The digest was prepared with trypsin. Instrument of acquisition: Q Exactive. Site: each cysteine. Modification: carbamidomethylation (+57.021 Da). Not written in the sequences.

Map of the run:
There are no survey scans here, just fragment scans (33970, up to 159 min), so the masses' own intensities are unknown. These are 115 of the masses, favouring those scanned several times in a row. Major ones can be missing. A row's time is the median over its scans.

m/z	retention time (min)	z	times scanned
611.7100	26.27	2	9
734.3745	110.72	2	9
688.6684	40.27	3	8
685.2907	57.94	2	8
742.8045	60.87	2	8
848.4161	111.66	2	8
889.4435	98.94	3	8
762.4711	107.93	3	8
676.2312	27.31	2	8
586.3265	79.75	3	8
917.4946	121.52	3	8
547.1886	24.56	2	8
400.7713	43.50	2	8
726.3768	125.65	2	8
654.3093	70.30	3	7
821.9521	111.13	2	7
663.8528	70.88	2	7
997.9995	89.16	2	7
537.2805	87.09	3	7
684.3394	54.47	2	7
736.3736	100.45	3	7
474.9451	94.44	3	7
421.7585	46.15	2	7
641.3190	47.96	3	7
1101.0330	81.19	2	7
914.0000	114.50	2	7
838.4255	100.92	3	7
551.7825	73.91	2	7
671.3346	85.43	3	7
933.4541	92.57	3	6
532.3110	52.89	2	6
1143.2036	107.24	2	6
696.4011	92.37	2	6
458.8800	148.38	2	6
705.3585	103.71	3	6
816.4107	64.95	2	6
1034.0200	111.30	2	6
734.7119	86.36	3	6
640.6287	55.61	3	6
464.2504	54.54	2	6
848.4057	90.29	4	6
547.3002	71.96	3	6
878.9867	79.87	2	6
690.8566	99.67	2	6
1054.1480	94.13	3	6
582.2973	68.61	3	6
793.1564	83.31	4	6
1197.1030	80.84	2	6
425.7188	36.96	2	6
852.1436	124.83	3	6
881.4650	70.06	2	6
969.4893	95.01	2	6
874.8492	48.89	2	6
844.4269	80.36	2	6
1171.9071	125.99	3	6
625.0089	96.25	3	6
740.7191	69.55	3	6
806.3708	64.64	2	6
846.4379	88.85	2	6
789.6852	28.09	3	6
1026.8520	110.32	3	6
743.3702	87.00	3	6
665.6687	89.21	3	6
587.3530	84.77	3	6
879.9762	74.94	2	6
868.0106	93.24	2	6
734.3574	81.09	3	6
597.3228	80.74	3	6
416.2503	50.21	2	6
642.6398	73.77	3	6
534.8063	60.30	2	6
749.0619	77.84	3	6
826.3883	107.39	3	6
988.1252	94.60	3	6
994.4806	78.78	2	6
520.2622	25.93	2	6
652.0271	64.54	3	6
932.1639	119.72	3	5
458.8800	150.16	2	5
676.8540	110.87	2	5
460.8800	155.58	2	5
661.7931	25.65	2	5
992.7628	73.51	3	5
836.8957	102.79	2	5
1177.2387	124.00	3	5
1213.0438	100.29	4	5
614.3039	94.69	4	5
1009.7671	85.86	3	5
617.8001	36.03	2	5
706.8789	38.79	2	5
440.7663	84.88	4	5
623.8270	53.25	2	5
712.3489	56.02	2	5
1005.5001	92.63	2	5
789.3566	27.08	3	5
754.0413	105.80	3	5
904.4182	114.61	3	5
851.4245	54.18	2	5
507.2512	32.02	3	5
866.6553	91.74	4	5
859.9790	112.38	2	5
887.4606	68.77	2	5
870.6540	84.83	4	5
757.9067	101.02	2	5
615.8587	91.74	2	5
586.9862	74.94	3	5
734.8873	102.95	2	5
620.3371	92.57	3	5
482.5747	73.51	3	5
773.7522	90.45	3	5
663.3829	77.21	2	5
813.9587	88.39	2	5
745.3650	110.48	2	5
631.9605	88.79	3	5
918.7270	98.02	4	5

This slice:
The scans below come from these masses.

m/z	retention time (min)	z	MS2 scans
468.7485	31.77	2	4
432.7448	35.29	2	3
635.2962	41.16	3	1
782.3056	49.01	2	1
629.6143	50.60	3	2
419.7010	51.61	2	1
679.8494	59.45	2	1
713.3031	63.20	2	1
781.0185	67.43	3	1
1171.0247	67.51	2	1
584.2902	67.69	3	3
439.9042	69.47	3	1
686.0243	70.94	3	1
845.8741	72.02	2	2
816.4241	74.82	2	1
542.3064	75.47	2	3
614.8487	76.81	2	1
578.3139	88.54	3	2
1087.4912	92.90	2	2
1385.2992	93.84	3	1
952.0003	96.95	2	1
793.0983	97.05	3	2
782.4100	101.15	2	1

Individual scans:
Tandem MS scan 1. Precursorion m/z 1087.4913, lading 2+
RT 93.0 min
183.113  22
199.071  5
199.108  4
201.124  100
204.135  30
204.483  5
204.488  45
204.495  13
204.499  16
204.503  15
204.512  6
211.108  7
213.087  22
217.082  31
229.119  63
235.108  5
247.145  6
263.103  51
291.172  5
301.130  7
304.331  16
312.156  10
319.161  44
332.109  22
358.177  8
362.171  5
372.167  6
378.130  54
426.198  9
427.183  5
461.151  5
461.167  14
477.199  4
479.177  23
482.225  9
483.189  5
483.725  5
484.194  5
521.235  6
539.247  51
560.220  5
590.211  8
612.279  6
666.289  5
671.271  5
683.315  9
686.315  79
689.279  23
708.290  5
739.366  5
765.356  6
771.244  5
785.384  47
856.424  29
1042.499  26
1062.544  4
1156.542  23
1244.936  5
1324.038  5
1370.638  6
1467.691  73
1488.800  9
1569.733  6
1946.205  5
Explained peaks:
ion	m/z
internal-DT-H2O	199.071
internal-TP	199.108
a2	201.124
y2	204.135
b2-H2O	211.108
internal-PD	213.087
internal-DT	217.082
b2	229.119
internal-FD-CO	235.108
internal-VF	247.145
internal-FD	263.103
internal-NW	301.130
internal-PDV	312.156
y3	319.161
internal-DDT	332.109
b3-H2O	358.177
internal-VFD	362.171
internal-NWA	372.167
internal-FDD	378.130
internal-PDVN	426.198
internal-VFDD	477.199
internal-FDDT	479.177
y4	482.225
internal-FGYD	483.189
y5-H2O	521.235
y5	539.247
internal-PDVNW	612.279
internal-PDVNWA	683.315
y6	686.315
b6-H2O	689.279
y7	785.384
y8	856.424
y9	1042.499
y10	1156.542
y12	1370.638
y13	1467.691
Proposed peptide: EVFDDTPDVNWAVFGYDGK
Match confidence: 0.99

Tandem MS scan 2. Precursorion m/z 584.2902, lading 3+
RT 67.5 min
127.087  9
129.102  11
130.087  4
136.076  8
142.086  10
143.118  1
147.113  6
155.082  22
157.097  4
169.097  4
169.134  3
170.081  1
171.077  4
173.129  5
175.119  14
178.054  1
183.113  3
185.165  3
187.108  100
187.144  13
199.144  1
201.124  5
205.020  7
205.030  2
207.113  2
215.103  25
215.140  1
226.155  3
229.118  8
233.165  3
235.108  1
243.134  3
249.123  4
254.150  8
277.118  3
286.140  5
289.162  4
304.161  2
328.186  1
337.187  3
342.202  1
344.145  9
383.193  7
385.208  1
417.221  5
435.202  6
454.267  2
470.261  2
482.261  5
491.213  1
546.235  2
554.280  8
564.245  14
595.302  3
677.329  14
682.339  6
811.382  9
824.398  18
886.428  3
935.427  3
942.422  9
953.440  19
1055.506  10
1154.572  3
Explained peaks:
ion	m/z
internal-PG-CO	127.087
internal-GV-CO	129.102
internal-PG	155.082
internal-GV	157.097
y1	175.119
a2	187.108
internal-VE-CO	201.124
b2	215.103
internal-VE	229.118
internal-VPG	254.150
internal-GVE	286.140
y2	289.162
internal-VEV	328.186
internal-EVL	342.202
internal-PGVE	383.193
internal-GVEV	385.208
y3	417.221
internal-PGVEV	482.261
y4	554.280
y5	682.339
y6	811.382
y7	942.422
y8	1055.506
y9	1154.572
Proposed peptide: DVPGVEVLMEQHQNR
Match confidence: 0.99

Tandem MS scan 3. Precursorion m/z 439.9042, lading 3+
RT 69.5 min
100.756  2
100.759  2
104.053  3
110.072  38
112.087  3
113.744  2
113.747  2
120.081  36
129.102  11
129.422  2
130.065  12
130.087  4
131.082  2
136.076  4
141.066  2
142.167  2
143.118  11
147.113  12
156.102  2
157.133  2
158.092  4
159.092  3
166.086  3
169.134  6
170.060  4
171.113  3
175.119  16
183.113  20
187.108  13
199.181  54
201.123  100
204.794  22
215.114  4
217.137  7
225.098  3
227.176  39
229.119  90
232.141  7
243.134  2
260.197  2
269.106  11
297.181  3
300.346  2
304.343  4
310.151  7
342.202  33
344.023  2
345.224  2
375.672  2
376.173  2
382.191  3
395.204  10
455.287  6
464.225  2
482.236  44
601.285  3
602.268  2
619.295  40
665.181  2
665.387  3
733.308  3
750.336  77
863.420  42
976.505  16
Explained peaks:
ion	m/z
immonium M	104.053
immonium H	110.072
immonium R-NH3	112.087
immonium Y	136.076
y1-NH3	158.092
y1	175.119
internal-IL-CO	199.181
a2	201.123
y2-NH3	215.114
internal-HS	225.098
internal-IL	227.176
b2	229.119
y2	232.141
internal-MH	269.106
y5++	310.151
b3	342.202
y6++	375.672
internal-IMH	382.191
y3	395.204
b4	455.287
y4-H2O	464.225
y4	482.236
y5-H2O	601.285
y5-NH3	602.268
y5	619.295
y6-NH3	733.308
y6	750.336
y7	863.420
y8	976.505
Proposed peptide: IDILIMHSYGR
Match confidence: 0.70
Could also be: IDLLIMHSYGR [0.30]
The sequence fits with Ile and with Leu.

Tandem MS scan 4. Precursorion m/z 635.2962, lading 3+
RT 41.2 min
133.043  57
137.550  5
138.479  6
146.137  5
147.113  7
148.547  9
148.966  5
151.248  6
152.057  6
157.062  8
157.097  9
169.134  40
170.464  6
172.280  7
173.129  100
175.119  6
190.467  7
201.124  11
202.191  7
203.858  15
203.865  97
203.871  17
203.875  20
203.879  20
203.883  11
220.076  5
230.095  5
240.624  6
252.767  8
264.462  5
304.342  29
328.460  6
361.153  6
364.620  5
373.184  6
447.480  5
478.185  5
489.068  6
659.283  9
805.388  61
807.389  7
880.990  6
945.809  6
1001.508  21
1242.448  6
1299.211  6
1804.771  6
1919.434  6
Explained peaks:
ion	m/z
immonium C(cam)	133.043
y1	147.113
a2	173.129
b2	201.124
b3	361.153
internal-PDCTGK	659.283
y7	805.388
y9	1001.508
Proposed peptide: SICSPPTCPVPDCTGKK
Match confidence: 0.90

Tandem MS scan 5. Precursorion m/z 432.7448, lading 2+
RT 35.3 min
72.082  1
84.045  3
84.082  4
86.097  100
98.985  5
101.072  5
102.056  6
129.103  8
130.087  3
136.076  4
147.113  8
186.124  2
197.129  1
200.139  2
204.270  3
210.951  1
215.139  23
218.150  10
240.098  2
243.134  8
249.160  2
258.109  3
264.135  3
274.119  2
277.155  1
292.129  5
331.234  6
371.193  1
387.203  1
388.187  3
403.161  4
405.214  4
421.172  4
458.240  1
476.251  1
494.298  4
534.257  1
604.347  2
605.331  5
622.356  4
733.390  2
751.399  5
Explained peaks:
ion	m/z
immonium E-H2O	84.045
immonium K-NH3	84.082
immonium L/I	86.097
immonium Q	101.072
a1	102.056
y1-H2O	129.103
y1-NH3	130.087
immonium Y	136.076
y1	147.113
y2-H2O	200.139
a2	215.139
y2	218.150
b2	243.134
internal-YI-CO	249.160
internal-QY-CO	264.135
internal-YI	277.155
internal-QY	292.129
y3	331.234
b3	371.193
internal-LQY	405.214
internal-QYIA	476.251
y4	494.298
b4	534.257
y5-NH3	605.331
y5	622.356
Proposed peptide: ELQYIAK
Match confidence: 0.60
Could also be: LEQYIAK [0.25]
The peaks leave doubt about the order of one residue pair.

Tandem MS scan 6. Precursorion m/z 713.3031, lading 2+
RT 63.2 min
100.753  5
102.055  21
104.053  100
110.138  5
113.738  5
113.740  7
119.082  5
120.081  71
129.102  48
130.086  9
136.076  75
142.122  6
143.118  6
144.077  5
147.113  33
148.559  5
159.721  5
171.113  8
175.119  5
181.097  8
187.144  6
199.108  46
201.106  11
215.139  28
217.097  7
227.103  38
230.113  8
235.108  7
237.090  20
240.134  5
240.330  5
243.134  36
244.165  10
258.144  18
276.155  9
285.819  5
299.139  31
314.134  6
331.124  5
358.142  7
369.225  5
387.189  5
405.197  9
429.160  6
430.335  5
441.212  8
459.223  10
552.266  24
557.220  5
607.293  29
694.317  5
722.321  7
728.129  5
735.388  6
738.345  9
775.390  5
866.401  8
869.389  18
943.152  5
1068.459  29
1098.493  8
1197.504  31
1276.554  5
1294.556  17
Explained peaks:
ion	m/z
immonium E	102.055
immonium M	104.053
immonium F	120.081
y1-H2O	129.102
y1-NH3	130.086
y1	147.113
a2	201.106
y2-H2O	258.144
y2	276.155
internal-PES	314.134
internal-SDQ	331.124
b3	358.142
y3-H2O	387.189
y3	405.197
internal-PESD	429.160
y4	552.266
internal-PESDQ	557.220
y5	738.345
y6	866.401
y8	1068.459
y9	1197.504
y10-H2O	1276.554
y10	1294.556
Proposed peptide: MPESDQWFEEK
Match confidence: 0.99

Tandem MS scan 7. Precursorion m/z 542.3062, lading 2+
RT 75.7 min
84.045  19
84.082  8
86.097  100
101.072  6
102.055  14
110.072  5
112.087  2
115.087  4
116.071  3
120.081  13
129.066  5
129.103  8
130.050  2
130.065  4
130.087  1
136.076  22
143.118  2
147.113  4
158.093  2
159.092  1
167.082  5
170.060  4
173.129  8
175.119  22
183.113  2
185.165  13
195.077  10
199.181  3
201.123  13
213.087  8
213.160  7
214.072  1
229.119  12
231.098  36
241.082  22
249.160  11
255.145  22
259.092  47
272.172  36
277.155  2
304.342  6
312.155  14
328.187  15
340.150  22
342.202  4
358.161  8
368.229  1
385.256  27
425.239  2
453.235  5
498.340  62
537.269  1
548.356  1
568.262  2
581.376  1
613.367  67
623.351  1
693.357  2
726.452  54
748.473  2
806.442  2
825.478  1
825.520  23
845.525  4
Explained peaks:
ion	m/z
immonium E-H2O	84.045
immonium L/I	86.097
a1	102.055
immonium R-NH3	112.087
y1-NH3	158.093
y1	175.119
internal-VL-CO	185.165
internal-EV-CO	201.123
internal-VL	213.160
internal-EV	229.119
a2	231.098
b2-H2O	241.082
b2	259.092
b3-H2O	340.150
internal-EVL	342.202
b3	358.161
b4-H2O	453.235
y5	613.367
y6	726.452
y7	825.520
Proposed peptide: EEVLEPVLR
Match confidence: 0.65
Could also be: EEVLEVPLR [0.10]
The peaks leave doubt about the order of one residue pair.

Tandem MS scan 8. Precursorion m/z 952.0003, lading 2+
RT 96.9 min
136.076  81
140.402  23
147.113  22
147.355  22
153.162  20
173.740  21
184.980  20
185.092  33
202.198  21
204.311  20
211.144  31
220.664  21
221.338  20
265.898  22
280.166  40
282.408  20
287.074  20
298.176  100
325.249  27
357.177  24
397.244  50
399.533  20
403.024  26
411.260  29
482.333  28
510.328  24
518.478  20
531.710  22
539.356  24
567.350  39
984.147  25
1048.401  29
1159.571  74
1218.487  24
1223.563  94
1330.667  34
Explained peaks:
ion	m/z
y1	147.113
b2	211.144
b3-H2O	280.166
b3	298.176
internal-PSLV	397.244
b4	411.260
a5	482.333
b5	510.328
a6	539.356
b6	567.350
y11-CH4SO	1159.571
y11	1223.563
Proposed peptide: LPSLVGLPDSLDMM[Oxidation]LTGK
Match confidence: 0.45
Could also be: LPSLVGLPDSLDM[Oxidation]MLTGK [0.45]
The peaks do not settle the modification site.

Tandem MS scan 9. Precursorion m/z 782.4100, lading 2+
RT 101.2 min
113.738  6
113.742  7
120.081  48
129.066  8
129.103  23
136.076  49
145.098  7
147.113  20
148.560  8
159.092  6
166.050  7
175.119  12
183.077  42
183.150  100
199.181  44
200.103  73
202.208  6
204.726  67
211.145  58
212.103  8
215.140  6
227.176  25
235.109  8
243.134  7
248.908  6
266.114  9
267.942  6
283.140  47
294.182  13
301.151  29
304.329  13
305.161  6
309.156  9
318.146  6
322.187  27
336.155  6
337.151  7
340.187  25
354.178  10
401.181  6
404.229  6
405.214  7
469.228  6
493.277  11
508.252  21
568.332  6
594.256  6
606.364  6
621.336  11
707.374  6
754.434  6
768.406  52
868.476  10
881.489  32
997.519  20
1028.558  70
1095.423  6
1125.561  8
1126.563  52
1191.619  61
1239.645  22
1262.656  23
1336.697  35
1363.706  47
Explained peaks:
ion	m/z
immonium F	120.081
immonium Y	136.076
y1	175.119
b2-NH3	183.077
b2	200.103
internal-AY	235.109
b3-H2O	283.140
b3	301.151
y2-NH3	305.161
internal-TAY-H2O	318.146
y2	322.187
internal-TAY	336.155
b4-H2O	354.178
y4	508.252
y5	621.336
y6	768.406
y7	881.489
y8	1028.558
y9	1191.619
y10	1262.656
y11	1363.706
Proposed peptide: AQTAYFIFLGEFR isolated at M+1
Match confidence: 0.99

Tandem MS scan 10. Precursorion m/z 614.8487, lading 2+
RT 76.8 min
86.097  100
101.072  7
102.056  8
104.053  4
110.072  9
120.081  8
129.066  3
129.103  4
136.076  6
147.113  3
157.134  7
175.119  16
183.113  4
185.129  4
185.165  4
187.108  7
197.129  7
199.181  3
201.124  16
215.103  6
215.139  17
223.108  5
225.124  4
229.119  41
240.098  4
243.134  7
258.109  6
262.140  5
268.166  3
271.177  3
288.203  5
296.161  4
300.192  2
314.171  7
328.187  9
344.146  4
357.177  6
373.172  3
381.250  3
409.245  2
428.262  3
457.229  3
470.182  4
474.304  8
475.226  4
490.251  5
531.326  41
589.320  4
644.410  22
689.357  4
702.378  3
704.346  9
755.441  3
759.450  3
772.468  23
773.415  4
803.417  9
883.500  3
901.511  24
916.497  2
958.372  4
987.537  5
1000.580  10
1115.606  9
Explained peaks:
ion	m/z
immonium L/I	86.097
immonium Q	101.072
immonium E	102.056
y1	175.119
internal-SV	187.108
a2	201.124
internal-DV	215.103
b2	229.119
internal-EQ-H2O	240.098
internal-EQ	258.109
y2-NH3	271.177
y2	288.203
a3	300.192
b3	328.187
internal-DVE	344.146
internal-VEQ	357.177
b4	457.229
y4	474.304
y5	531.326
y6	644.410
y7-NH3	755.441
y7	772.468
y8-H2O	883.500
y8	901.511
y9	1000.580
y10	1115.606
Proposed peptide: IDVEQIGSVLR
Match confidence: 0.99

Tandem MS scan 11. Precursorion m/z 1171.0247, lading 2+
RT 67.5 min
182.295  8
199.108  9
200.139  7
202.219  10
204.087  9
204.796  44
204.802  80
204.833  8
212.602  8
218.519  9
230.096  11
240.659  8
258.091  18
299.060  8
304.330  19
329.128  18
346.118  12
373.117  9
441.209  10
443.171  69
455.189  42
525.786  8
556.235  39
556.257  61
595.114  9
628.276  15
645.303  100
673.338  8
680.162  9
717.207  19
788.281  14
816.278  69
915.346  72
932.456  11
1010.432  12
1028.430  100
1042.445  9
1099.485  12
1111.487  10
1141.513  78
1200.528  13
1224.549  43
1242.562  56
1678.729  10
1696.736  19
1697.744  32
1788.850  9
Explained peaks:
ion	m/z
internal-TP	199.108
internal-PC-CO	230.096
internal-PC	258.091
internal-PCA	329.128
internal-CAN	346.118
internal-DPC	373.117
internal-TPNQ	441.209
internal-PCAN	443.171
internal-PNQD	455.189
internal-PCANL	556.257
y6-NH3	628.276
y6	645.303
b6	717.207
a7	788.281
b7	816.278
b8	915.346
b9	1028.430
y10	1099.485
b10	1141.513
y11	1200.528
b11-H2O	1224.549
b11	1242.562
b15-H2O	1678.729
b15	1696.736
b15 13C	1697.744
Proposed peptide: CCDGSHVVLITPNQDPCANLA
Match confidence: 0.90

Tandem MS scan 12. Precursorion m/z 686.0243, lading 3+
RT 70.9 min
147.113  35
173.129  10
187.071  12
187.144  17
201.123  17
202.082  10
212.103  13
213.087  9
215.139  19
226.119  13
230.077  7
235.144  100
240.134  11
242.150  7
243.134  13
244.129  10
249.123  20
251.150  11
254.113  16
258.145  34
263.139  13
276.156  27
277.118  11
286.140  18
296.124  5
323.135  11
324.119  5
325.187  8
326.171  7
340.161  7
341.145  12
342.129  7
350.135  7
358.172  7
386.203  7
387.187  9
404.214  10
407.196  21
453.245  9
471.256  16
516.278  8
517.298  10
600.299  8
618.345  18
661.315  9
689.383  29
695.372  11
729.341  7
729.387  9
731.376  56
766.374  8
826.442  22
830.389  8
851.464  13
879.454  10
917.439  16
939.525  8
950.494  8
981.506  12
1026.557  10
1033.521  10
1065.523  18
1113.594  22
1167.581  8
Explained peaks:
ion	m/z
y1	147.113
a2	202.082
b2	230.077
y2-H2O	258.145
y2	276.156
b3-H2O	340.161
b3-NH3	341.145
b3	358.172
y3-H2O	386.203
y3-NH3	387.187
y3	404.214
b4-H2O	453.245
b4	471.256
y4	517.298
b5	600.299
y5	618.345
y6	689.383
b6	729.341
y7	826.442
b7	830.389
y8	939.525
y9	1026.557
y10	1113.594
Proposed peptide: NDKLEETISSLHATIQEK
Match confidence: 0.75

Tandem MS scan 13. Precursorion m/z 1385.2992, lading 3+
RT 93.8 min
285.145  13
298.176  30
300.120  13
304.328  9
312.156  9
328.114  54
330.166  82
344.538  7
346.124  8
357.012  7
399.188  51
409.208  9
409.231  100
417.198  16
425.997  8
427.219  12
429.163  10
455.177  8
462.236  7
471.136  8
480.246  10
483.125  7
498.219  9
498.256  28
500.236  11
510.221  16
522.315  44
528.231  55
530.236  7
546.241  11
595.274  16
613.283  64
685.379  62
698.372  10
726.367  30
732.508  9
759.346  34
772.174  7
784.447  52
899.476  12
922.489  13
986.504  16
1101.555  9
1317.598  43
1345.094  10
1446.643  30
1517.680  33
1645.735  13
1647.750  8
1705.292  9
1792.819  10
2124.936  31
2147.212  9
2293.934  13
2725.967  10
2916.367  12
Explained peaks:
ion	m/z
internal-PLS	298.176
b3-H2O	312.156
internal-ESE-H2O	328.114
b3	330.166
internal-ESE	346.124
b4-H2O	399.188
y3	409.231
b4	417.198
internal-SEPL	427.219
internal-PLSAE	498.256
y4	522.315
b5-H2O	528.231
b5	546.241
internal-PLSAED	613.283
y5	685.379
y13++	759.346
y6	784.447
y7	899.476
y8	986.504
y11	1317.598
y12	1446.643
y13	1517.680
y14	1645.735
y15	1792.819
y19	2124.936
Proposed peptide: TVESEPLSAEDLPVWNFDGSSTFQAEGCNSDVYLHPR
Match confidence: 0.90

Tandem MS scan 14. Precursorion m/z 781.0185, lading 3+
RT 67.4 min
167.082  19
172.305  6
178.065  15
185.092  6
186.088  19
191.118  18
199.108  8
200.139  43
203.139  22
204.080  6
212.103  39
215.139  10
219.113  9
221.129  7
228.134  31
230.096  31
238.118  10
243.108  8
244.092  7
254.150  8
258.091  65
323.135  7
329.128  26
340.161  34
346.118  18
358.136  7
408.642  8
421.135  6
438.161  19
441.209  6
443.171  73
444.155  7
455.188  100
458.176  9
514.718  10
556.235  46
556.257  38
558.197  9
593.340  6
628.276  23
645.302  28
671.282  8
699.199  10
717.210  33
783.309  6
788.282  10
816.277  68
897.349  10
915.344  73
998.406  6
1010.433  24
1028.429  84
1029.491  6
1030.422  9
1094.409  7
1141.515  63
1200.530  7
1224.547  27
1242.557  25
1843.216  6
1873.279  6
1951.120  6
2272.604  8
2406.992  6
Same neutral mass as scan 11, at another charge and at about the same time. Recurring here: scan 11's b6, b7, b8, b9, b10, b11, y6 and y11.
Explained peaks:
ion	m/z
y2	203.139
internal-PCA	329.128
internal-PNQ	340.161
internal-CAN	346.118
internal-NQD	358.136
b7++	408.642
internal-TPNQ	441.209
internal-PCAN	443.171
internal-DPCA	444.155
internal-PNQD	455.188
b8++	458.176
b9++	514.718
internal-PCANL	556.257
y6-NH3	628.276
y6	645.302
b6-H2O	699.199
b6	717.210
a7	788.282
b7	816.277
b8	915.344
b9	1028.429
b10	1141.515
y11	1200.530
b11-H2O	1224.547
b11	1242.557
Proposed peptide: CCDGSHVVLITPNQDPCANLA
Match confidence: 0.90

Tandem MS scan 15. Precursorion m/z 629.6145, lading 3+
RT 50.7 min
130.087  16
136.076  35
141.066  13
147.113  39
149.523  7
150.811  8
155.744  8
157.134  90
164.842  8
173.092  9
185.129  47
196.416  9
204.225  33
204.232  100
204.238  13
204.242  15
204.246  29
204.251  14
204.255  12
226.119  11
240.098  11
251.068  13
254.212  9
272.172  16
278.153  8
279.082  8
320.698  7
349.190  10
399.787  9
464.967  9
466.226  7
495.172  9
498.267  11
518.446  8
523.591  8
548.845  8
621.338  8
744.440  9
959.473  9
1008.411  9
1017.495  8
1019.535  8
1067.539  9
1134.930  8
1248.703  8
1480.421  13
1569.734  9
Explained peaks:
ion	m/z
y1-NH3	130.087
immonium Y	136.076
y1	147.113
a2	157.134
b2	185.129
y2	278.153
y3	349.190
Proposed peptide: LAEQAERYDDMSEAMK
Match confidence: 0.90

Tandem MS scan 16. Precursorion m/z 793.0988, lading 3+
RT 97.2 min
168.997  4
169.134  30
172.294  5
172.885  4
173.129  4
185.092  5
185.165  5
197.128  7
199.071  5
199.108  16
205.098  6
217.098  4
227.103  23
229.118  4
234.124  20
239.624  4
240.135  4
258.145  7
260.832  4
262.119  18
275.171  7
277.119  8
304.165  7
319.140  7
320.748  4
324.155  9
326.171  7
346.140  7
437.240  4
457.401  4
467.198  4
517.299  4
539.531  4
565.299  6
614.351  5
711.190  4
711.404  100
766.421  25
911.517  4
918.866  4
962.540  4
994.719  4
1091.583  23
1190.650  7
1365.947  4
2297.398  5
Explained peaks: none made
Proposed peptide: none found

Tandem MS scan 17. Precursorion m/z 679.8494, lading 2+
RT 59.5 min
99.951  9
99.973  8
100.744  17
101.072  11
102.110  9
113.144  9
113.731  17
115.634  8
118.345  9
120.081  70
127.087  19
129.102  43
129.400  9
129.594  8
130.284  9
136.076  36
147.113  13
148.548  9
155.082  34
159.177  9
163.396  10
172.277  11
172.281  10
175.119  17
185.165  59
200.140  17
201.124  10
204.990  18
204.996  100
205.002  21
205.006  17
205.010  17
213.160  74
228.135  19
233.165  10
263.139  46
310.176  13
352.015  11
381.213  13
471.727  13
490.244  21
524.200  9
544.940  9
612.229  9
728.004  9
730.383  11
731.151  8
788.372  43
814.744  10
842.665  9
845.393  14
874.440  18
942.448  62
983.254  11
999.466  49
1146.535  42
Explained peaks:
ion	m/z
immonium F	120.081
y1	175.119
a2	185.165
b2	213.160
y9++	471.727
y4	490.244
y7	788.372
y8	845.393
y9	942.448
y10	999.466
y11	1146.535
Proposed peptide: VLFGPGPSNPSMR
Match confidence: 0.99

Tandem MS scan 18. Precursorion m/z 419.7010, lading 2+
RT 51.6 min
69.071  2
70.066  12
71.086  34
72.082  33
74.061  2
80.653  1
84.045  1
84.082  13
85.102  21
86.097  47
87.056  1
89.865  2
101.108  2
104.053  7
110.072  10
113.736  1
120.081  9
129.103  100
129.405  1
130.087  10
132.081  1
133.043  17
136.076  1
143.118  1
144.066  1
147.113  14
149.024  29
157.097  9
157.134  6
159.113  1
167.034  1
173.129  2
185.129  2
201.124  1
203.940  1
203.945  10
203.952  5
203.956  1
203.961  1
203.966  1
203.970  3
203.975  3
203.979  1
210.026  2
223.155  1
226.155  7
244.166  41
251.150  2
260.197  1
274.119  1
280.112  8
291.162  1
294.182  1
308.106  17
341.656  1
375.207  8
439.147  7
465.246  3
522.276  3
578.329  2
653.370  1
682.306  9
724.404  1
Explained peaks:
ion	m/z
immonium P	70.066
immonium V	72.082
immonium K-NH3	84.082
immonium K	101.108
immonium M	104.053
immonium F	120.081
a2	129.103
y1-NH3	130.087
immonium C(cam)	133.043
y1	147.113
b2	157.097
y2-H2O	226.155
y2	244.166
internal-CF-CO	280.112
internal-CF	308.106
y5++	341.656
y3	375.207
internal-CFM	439.147
y4	522.276
y5	682.306
Proposed peptide: GVCFMPK
Match confidence: 0.99

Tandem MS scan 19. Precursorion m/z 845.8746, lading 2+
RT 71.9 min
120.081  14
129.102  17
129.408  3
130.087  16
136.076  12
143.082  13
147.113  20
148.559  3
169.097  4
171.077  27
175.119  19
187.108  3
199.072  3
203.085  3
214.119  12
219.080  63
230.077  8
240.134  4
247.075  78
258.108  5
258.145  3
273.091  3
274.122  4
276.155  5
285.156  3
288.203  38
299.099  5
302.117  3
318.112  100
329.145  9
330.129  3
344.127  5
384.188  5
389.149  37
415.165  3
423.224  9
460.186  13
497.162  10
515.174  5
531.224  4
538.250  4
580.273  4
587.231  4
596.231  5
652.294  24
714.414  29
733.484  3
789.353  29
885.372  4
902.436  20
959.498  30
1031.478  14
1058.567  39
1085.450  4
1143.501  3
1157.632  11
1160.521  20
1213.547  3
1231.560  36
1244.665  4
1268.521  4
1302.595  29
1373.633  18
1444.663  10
Explained peaks: none made
Proposed peptide: not identified

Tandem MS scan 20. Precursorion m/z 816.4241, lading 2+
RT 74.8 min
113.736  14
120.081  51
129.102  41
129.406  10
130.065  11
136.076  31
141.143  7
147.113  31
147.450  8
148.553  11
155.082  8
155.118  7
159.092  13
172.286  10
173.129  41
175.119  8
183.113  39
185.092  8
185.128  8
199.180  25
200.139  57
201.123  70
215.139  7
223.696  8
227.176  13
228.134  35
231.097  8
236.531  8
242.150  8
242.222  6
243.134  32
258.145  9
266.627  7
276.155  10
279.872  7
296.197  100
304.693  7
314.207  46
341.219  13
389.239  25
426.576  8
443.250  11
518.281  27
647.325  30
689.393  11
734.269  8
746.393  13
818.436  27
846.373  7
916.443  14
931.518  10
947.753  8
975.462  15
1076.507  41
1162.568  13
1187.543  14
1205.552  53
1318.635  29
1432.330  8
Explained peaks:
ion	m/z
y1-H2O	129.102
y1	147.113
a2	173.129
b2-H2O	183.113
internal-LL-CO	199.180
b2	201.123
internal-LE-CO	215.139
internal-LL	227.176
internal-ET	231.097
internal-LE	243.134
y2-H2O	258.145
y2	276.155
b3-H2O	296.197
b3	314.207
y3	389.239
internal-SLLE	443.250
y4	518.281
y5	647.325
y6	746.393
y8	975.462
y9	1076.507
y10-H2O	1187.543
y10	1205.552
y11	1318.635
Proposed peptide: ISLLETNDVEELEK
Match confidence: 0.99

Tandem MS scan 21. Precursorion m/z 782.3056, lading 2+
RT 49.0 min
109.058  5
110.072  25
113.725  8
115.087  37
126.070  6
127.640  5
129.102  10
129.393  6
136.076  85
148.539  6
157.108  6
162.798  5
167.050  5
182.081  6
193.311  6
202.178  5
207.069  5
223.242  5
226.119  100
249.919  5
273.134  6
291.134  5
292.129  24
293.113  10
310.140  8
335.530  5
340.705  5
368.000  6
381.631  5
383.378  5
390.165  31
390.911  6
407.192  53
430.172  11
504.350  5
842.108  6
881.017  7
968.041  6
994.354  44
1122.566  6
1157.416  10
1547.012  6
Explained peaks:
ion	m/z
immonium H	110.072
immonium Y	136.076
y1	182.081
internal-PQ	226.119
y2-H2O	292.129
b2	293.113
y2	310.140
y3-NH3	390.165
y3	407.192
b3	430.172
b8	994.354
b9	1157.416
Proposed peptide: YEHYDNGDYPQY
Match confidence: 0.99

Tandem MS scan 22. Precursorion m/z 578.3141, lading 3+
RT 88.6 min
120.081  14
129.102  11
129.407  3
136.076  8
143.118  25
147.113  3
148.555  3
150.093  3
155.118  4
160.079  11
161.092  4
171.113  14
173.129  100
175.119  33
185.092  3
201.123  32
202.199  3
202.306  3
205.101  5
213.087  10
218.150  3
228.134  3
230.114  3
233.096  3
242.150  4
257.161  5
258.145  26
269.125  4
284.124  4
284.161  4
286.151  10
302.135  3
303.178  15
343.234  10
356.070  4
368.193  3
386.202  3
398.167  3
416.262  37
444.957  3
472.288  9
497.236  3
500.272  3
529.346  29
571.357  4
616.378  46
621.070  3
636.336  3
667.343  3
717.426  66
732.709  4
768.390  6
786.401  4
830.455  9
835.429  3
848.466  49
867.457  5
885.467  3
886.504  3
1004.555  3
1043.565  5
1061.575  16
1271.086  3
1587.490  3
Explained peaks:
ion	m/z
internal-LG-CO	143.118
internal-LG	171.113
a2	173.129
y1	175.119
b2	201.123
internal-MT-CO	205.101
internal-TAG	230.114
internal-MT	233.096
internal-IQ	242.150
b3	258.145
internal-ETA-H2O	284.124
y2-NH3	286.151
internal-ETA	302.135
y2	303.178
y3	416.262
b5	500.272
y4	529.346
y5	616.378
y6	717.426
b9-H2O	768.390
b9	786.401
y7-H2O	830.455
y7	848.466
b10-H2O	867.457
b10	885.467
y9	1004.555
y10-H2O	1043.565
y10	1061.575
Proposed peptide: SLGIETAGGVMTSLIQR
Match confidence: 0.99

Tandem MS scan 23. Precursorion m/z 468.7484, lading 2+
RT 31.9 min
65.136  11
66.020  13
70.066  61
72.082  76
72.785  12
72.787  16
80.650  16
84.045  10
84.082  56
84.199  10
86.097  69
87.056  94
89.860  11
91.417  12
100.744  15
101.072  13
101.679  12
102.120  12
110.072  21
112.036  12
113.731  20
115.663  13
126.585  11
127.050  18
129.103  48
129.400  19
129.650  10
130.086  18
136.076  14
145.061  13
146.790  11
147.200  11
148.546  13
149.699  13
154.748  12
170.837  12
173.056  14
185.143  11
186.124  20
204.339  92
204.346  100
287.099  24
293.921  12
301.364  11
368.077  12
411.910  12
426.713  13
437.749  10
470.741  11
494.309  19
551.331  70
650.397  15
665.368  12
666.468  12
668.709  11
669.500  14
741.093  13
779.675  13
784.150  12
Explained peaks:
ion	m/z
immonium P	70.066
immonium V	72.082
immonium K-NH3	84.082
immonium L/I	86.097
immonium N	87.056
immonium H	110.072
y1-H2O	129.103
y1-NH3	130.086
a2	145.061
b2	173.056
b3	287.099
y4	494.309
y5	551.331
y6	650.397
Proposed peptide: GDNVGPHLK
Match confidence: 0.70

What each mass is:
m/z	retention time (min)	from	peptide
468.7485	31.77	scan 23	GDNVGPHLK (uncertain)
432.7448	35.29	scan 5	ELQYIAK (uncertain)
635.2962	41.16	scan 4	SICSPPTCPVPDCTGKK
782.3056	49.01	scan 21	YEHYDNGDYPQY
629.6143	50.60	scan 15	LAEQAERYDDMSEAMK
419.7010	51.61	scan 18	GVCFMPK
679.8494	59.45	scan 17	VLFGPGPSNPSMR
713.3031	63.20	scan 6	MPESDQWFEEK
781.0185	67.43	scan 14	CCDGSHVVLITPNQDPCANLA
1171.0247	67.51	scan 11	CCDGSHVVLITPNQDPCANLA
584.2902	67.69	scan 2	DVPGVEVLMEQHQNR
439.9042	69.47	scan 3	IDILIMHSYGR (I or L uncertain)
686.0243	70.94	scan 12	NDKLEETISSLHATIQEK (uncertain)
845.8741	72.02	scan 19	unknown
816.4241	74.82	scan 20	ISLLETNDVEELEK
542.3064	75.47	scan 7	EEVLEPVLR (uncertain)
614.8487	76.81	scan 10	IDVEQIGSVLR
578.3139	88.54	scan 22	SLGIETAGGVMTSLIQR
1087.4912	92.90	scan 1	EVFDDTPDVNWAVFGYDGK
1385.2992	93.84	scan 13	TVESEPLSAEDLPVWNFDGSSTFQAEGCNSDVYLHPR
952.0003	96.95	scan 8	LPSLVGLPDSLDMM[Oxidation]LTGK (site uncertain)
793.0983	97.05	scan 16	unknown
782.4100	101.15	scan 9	AQTAYFIFLGEFR isolated at M+1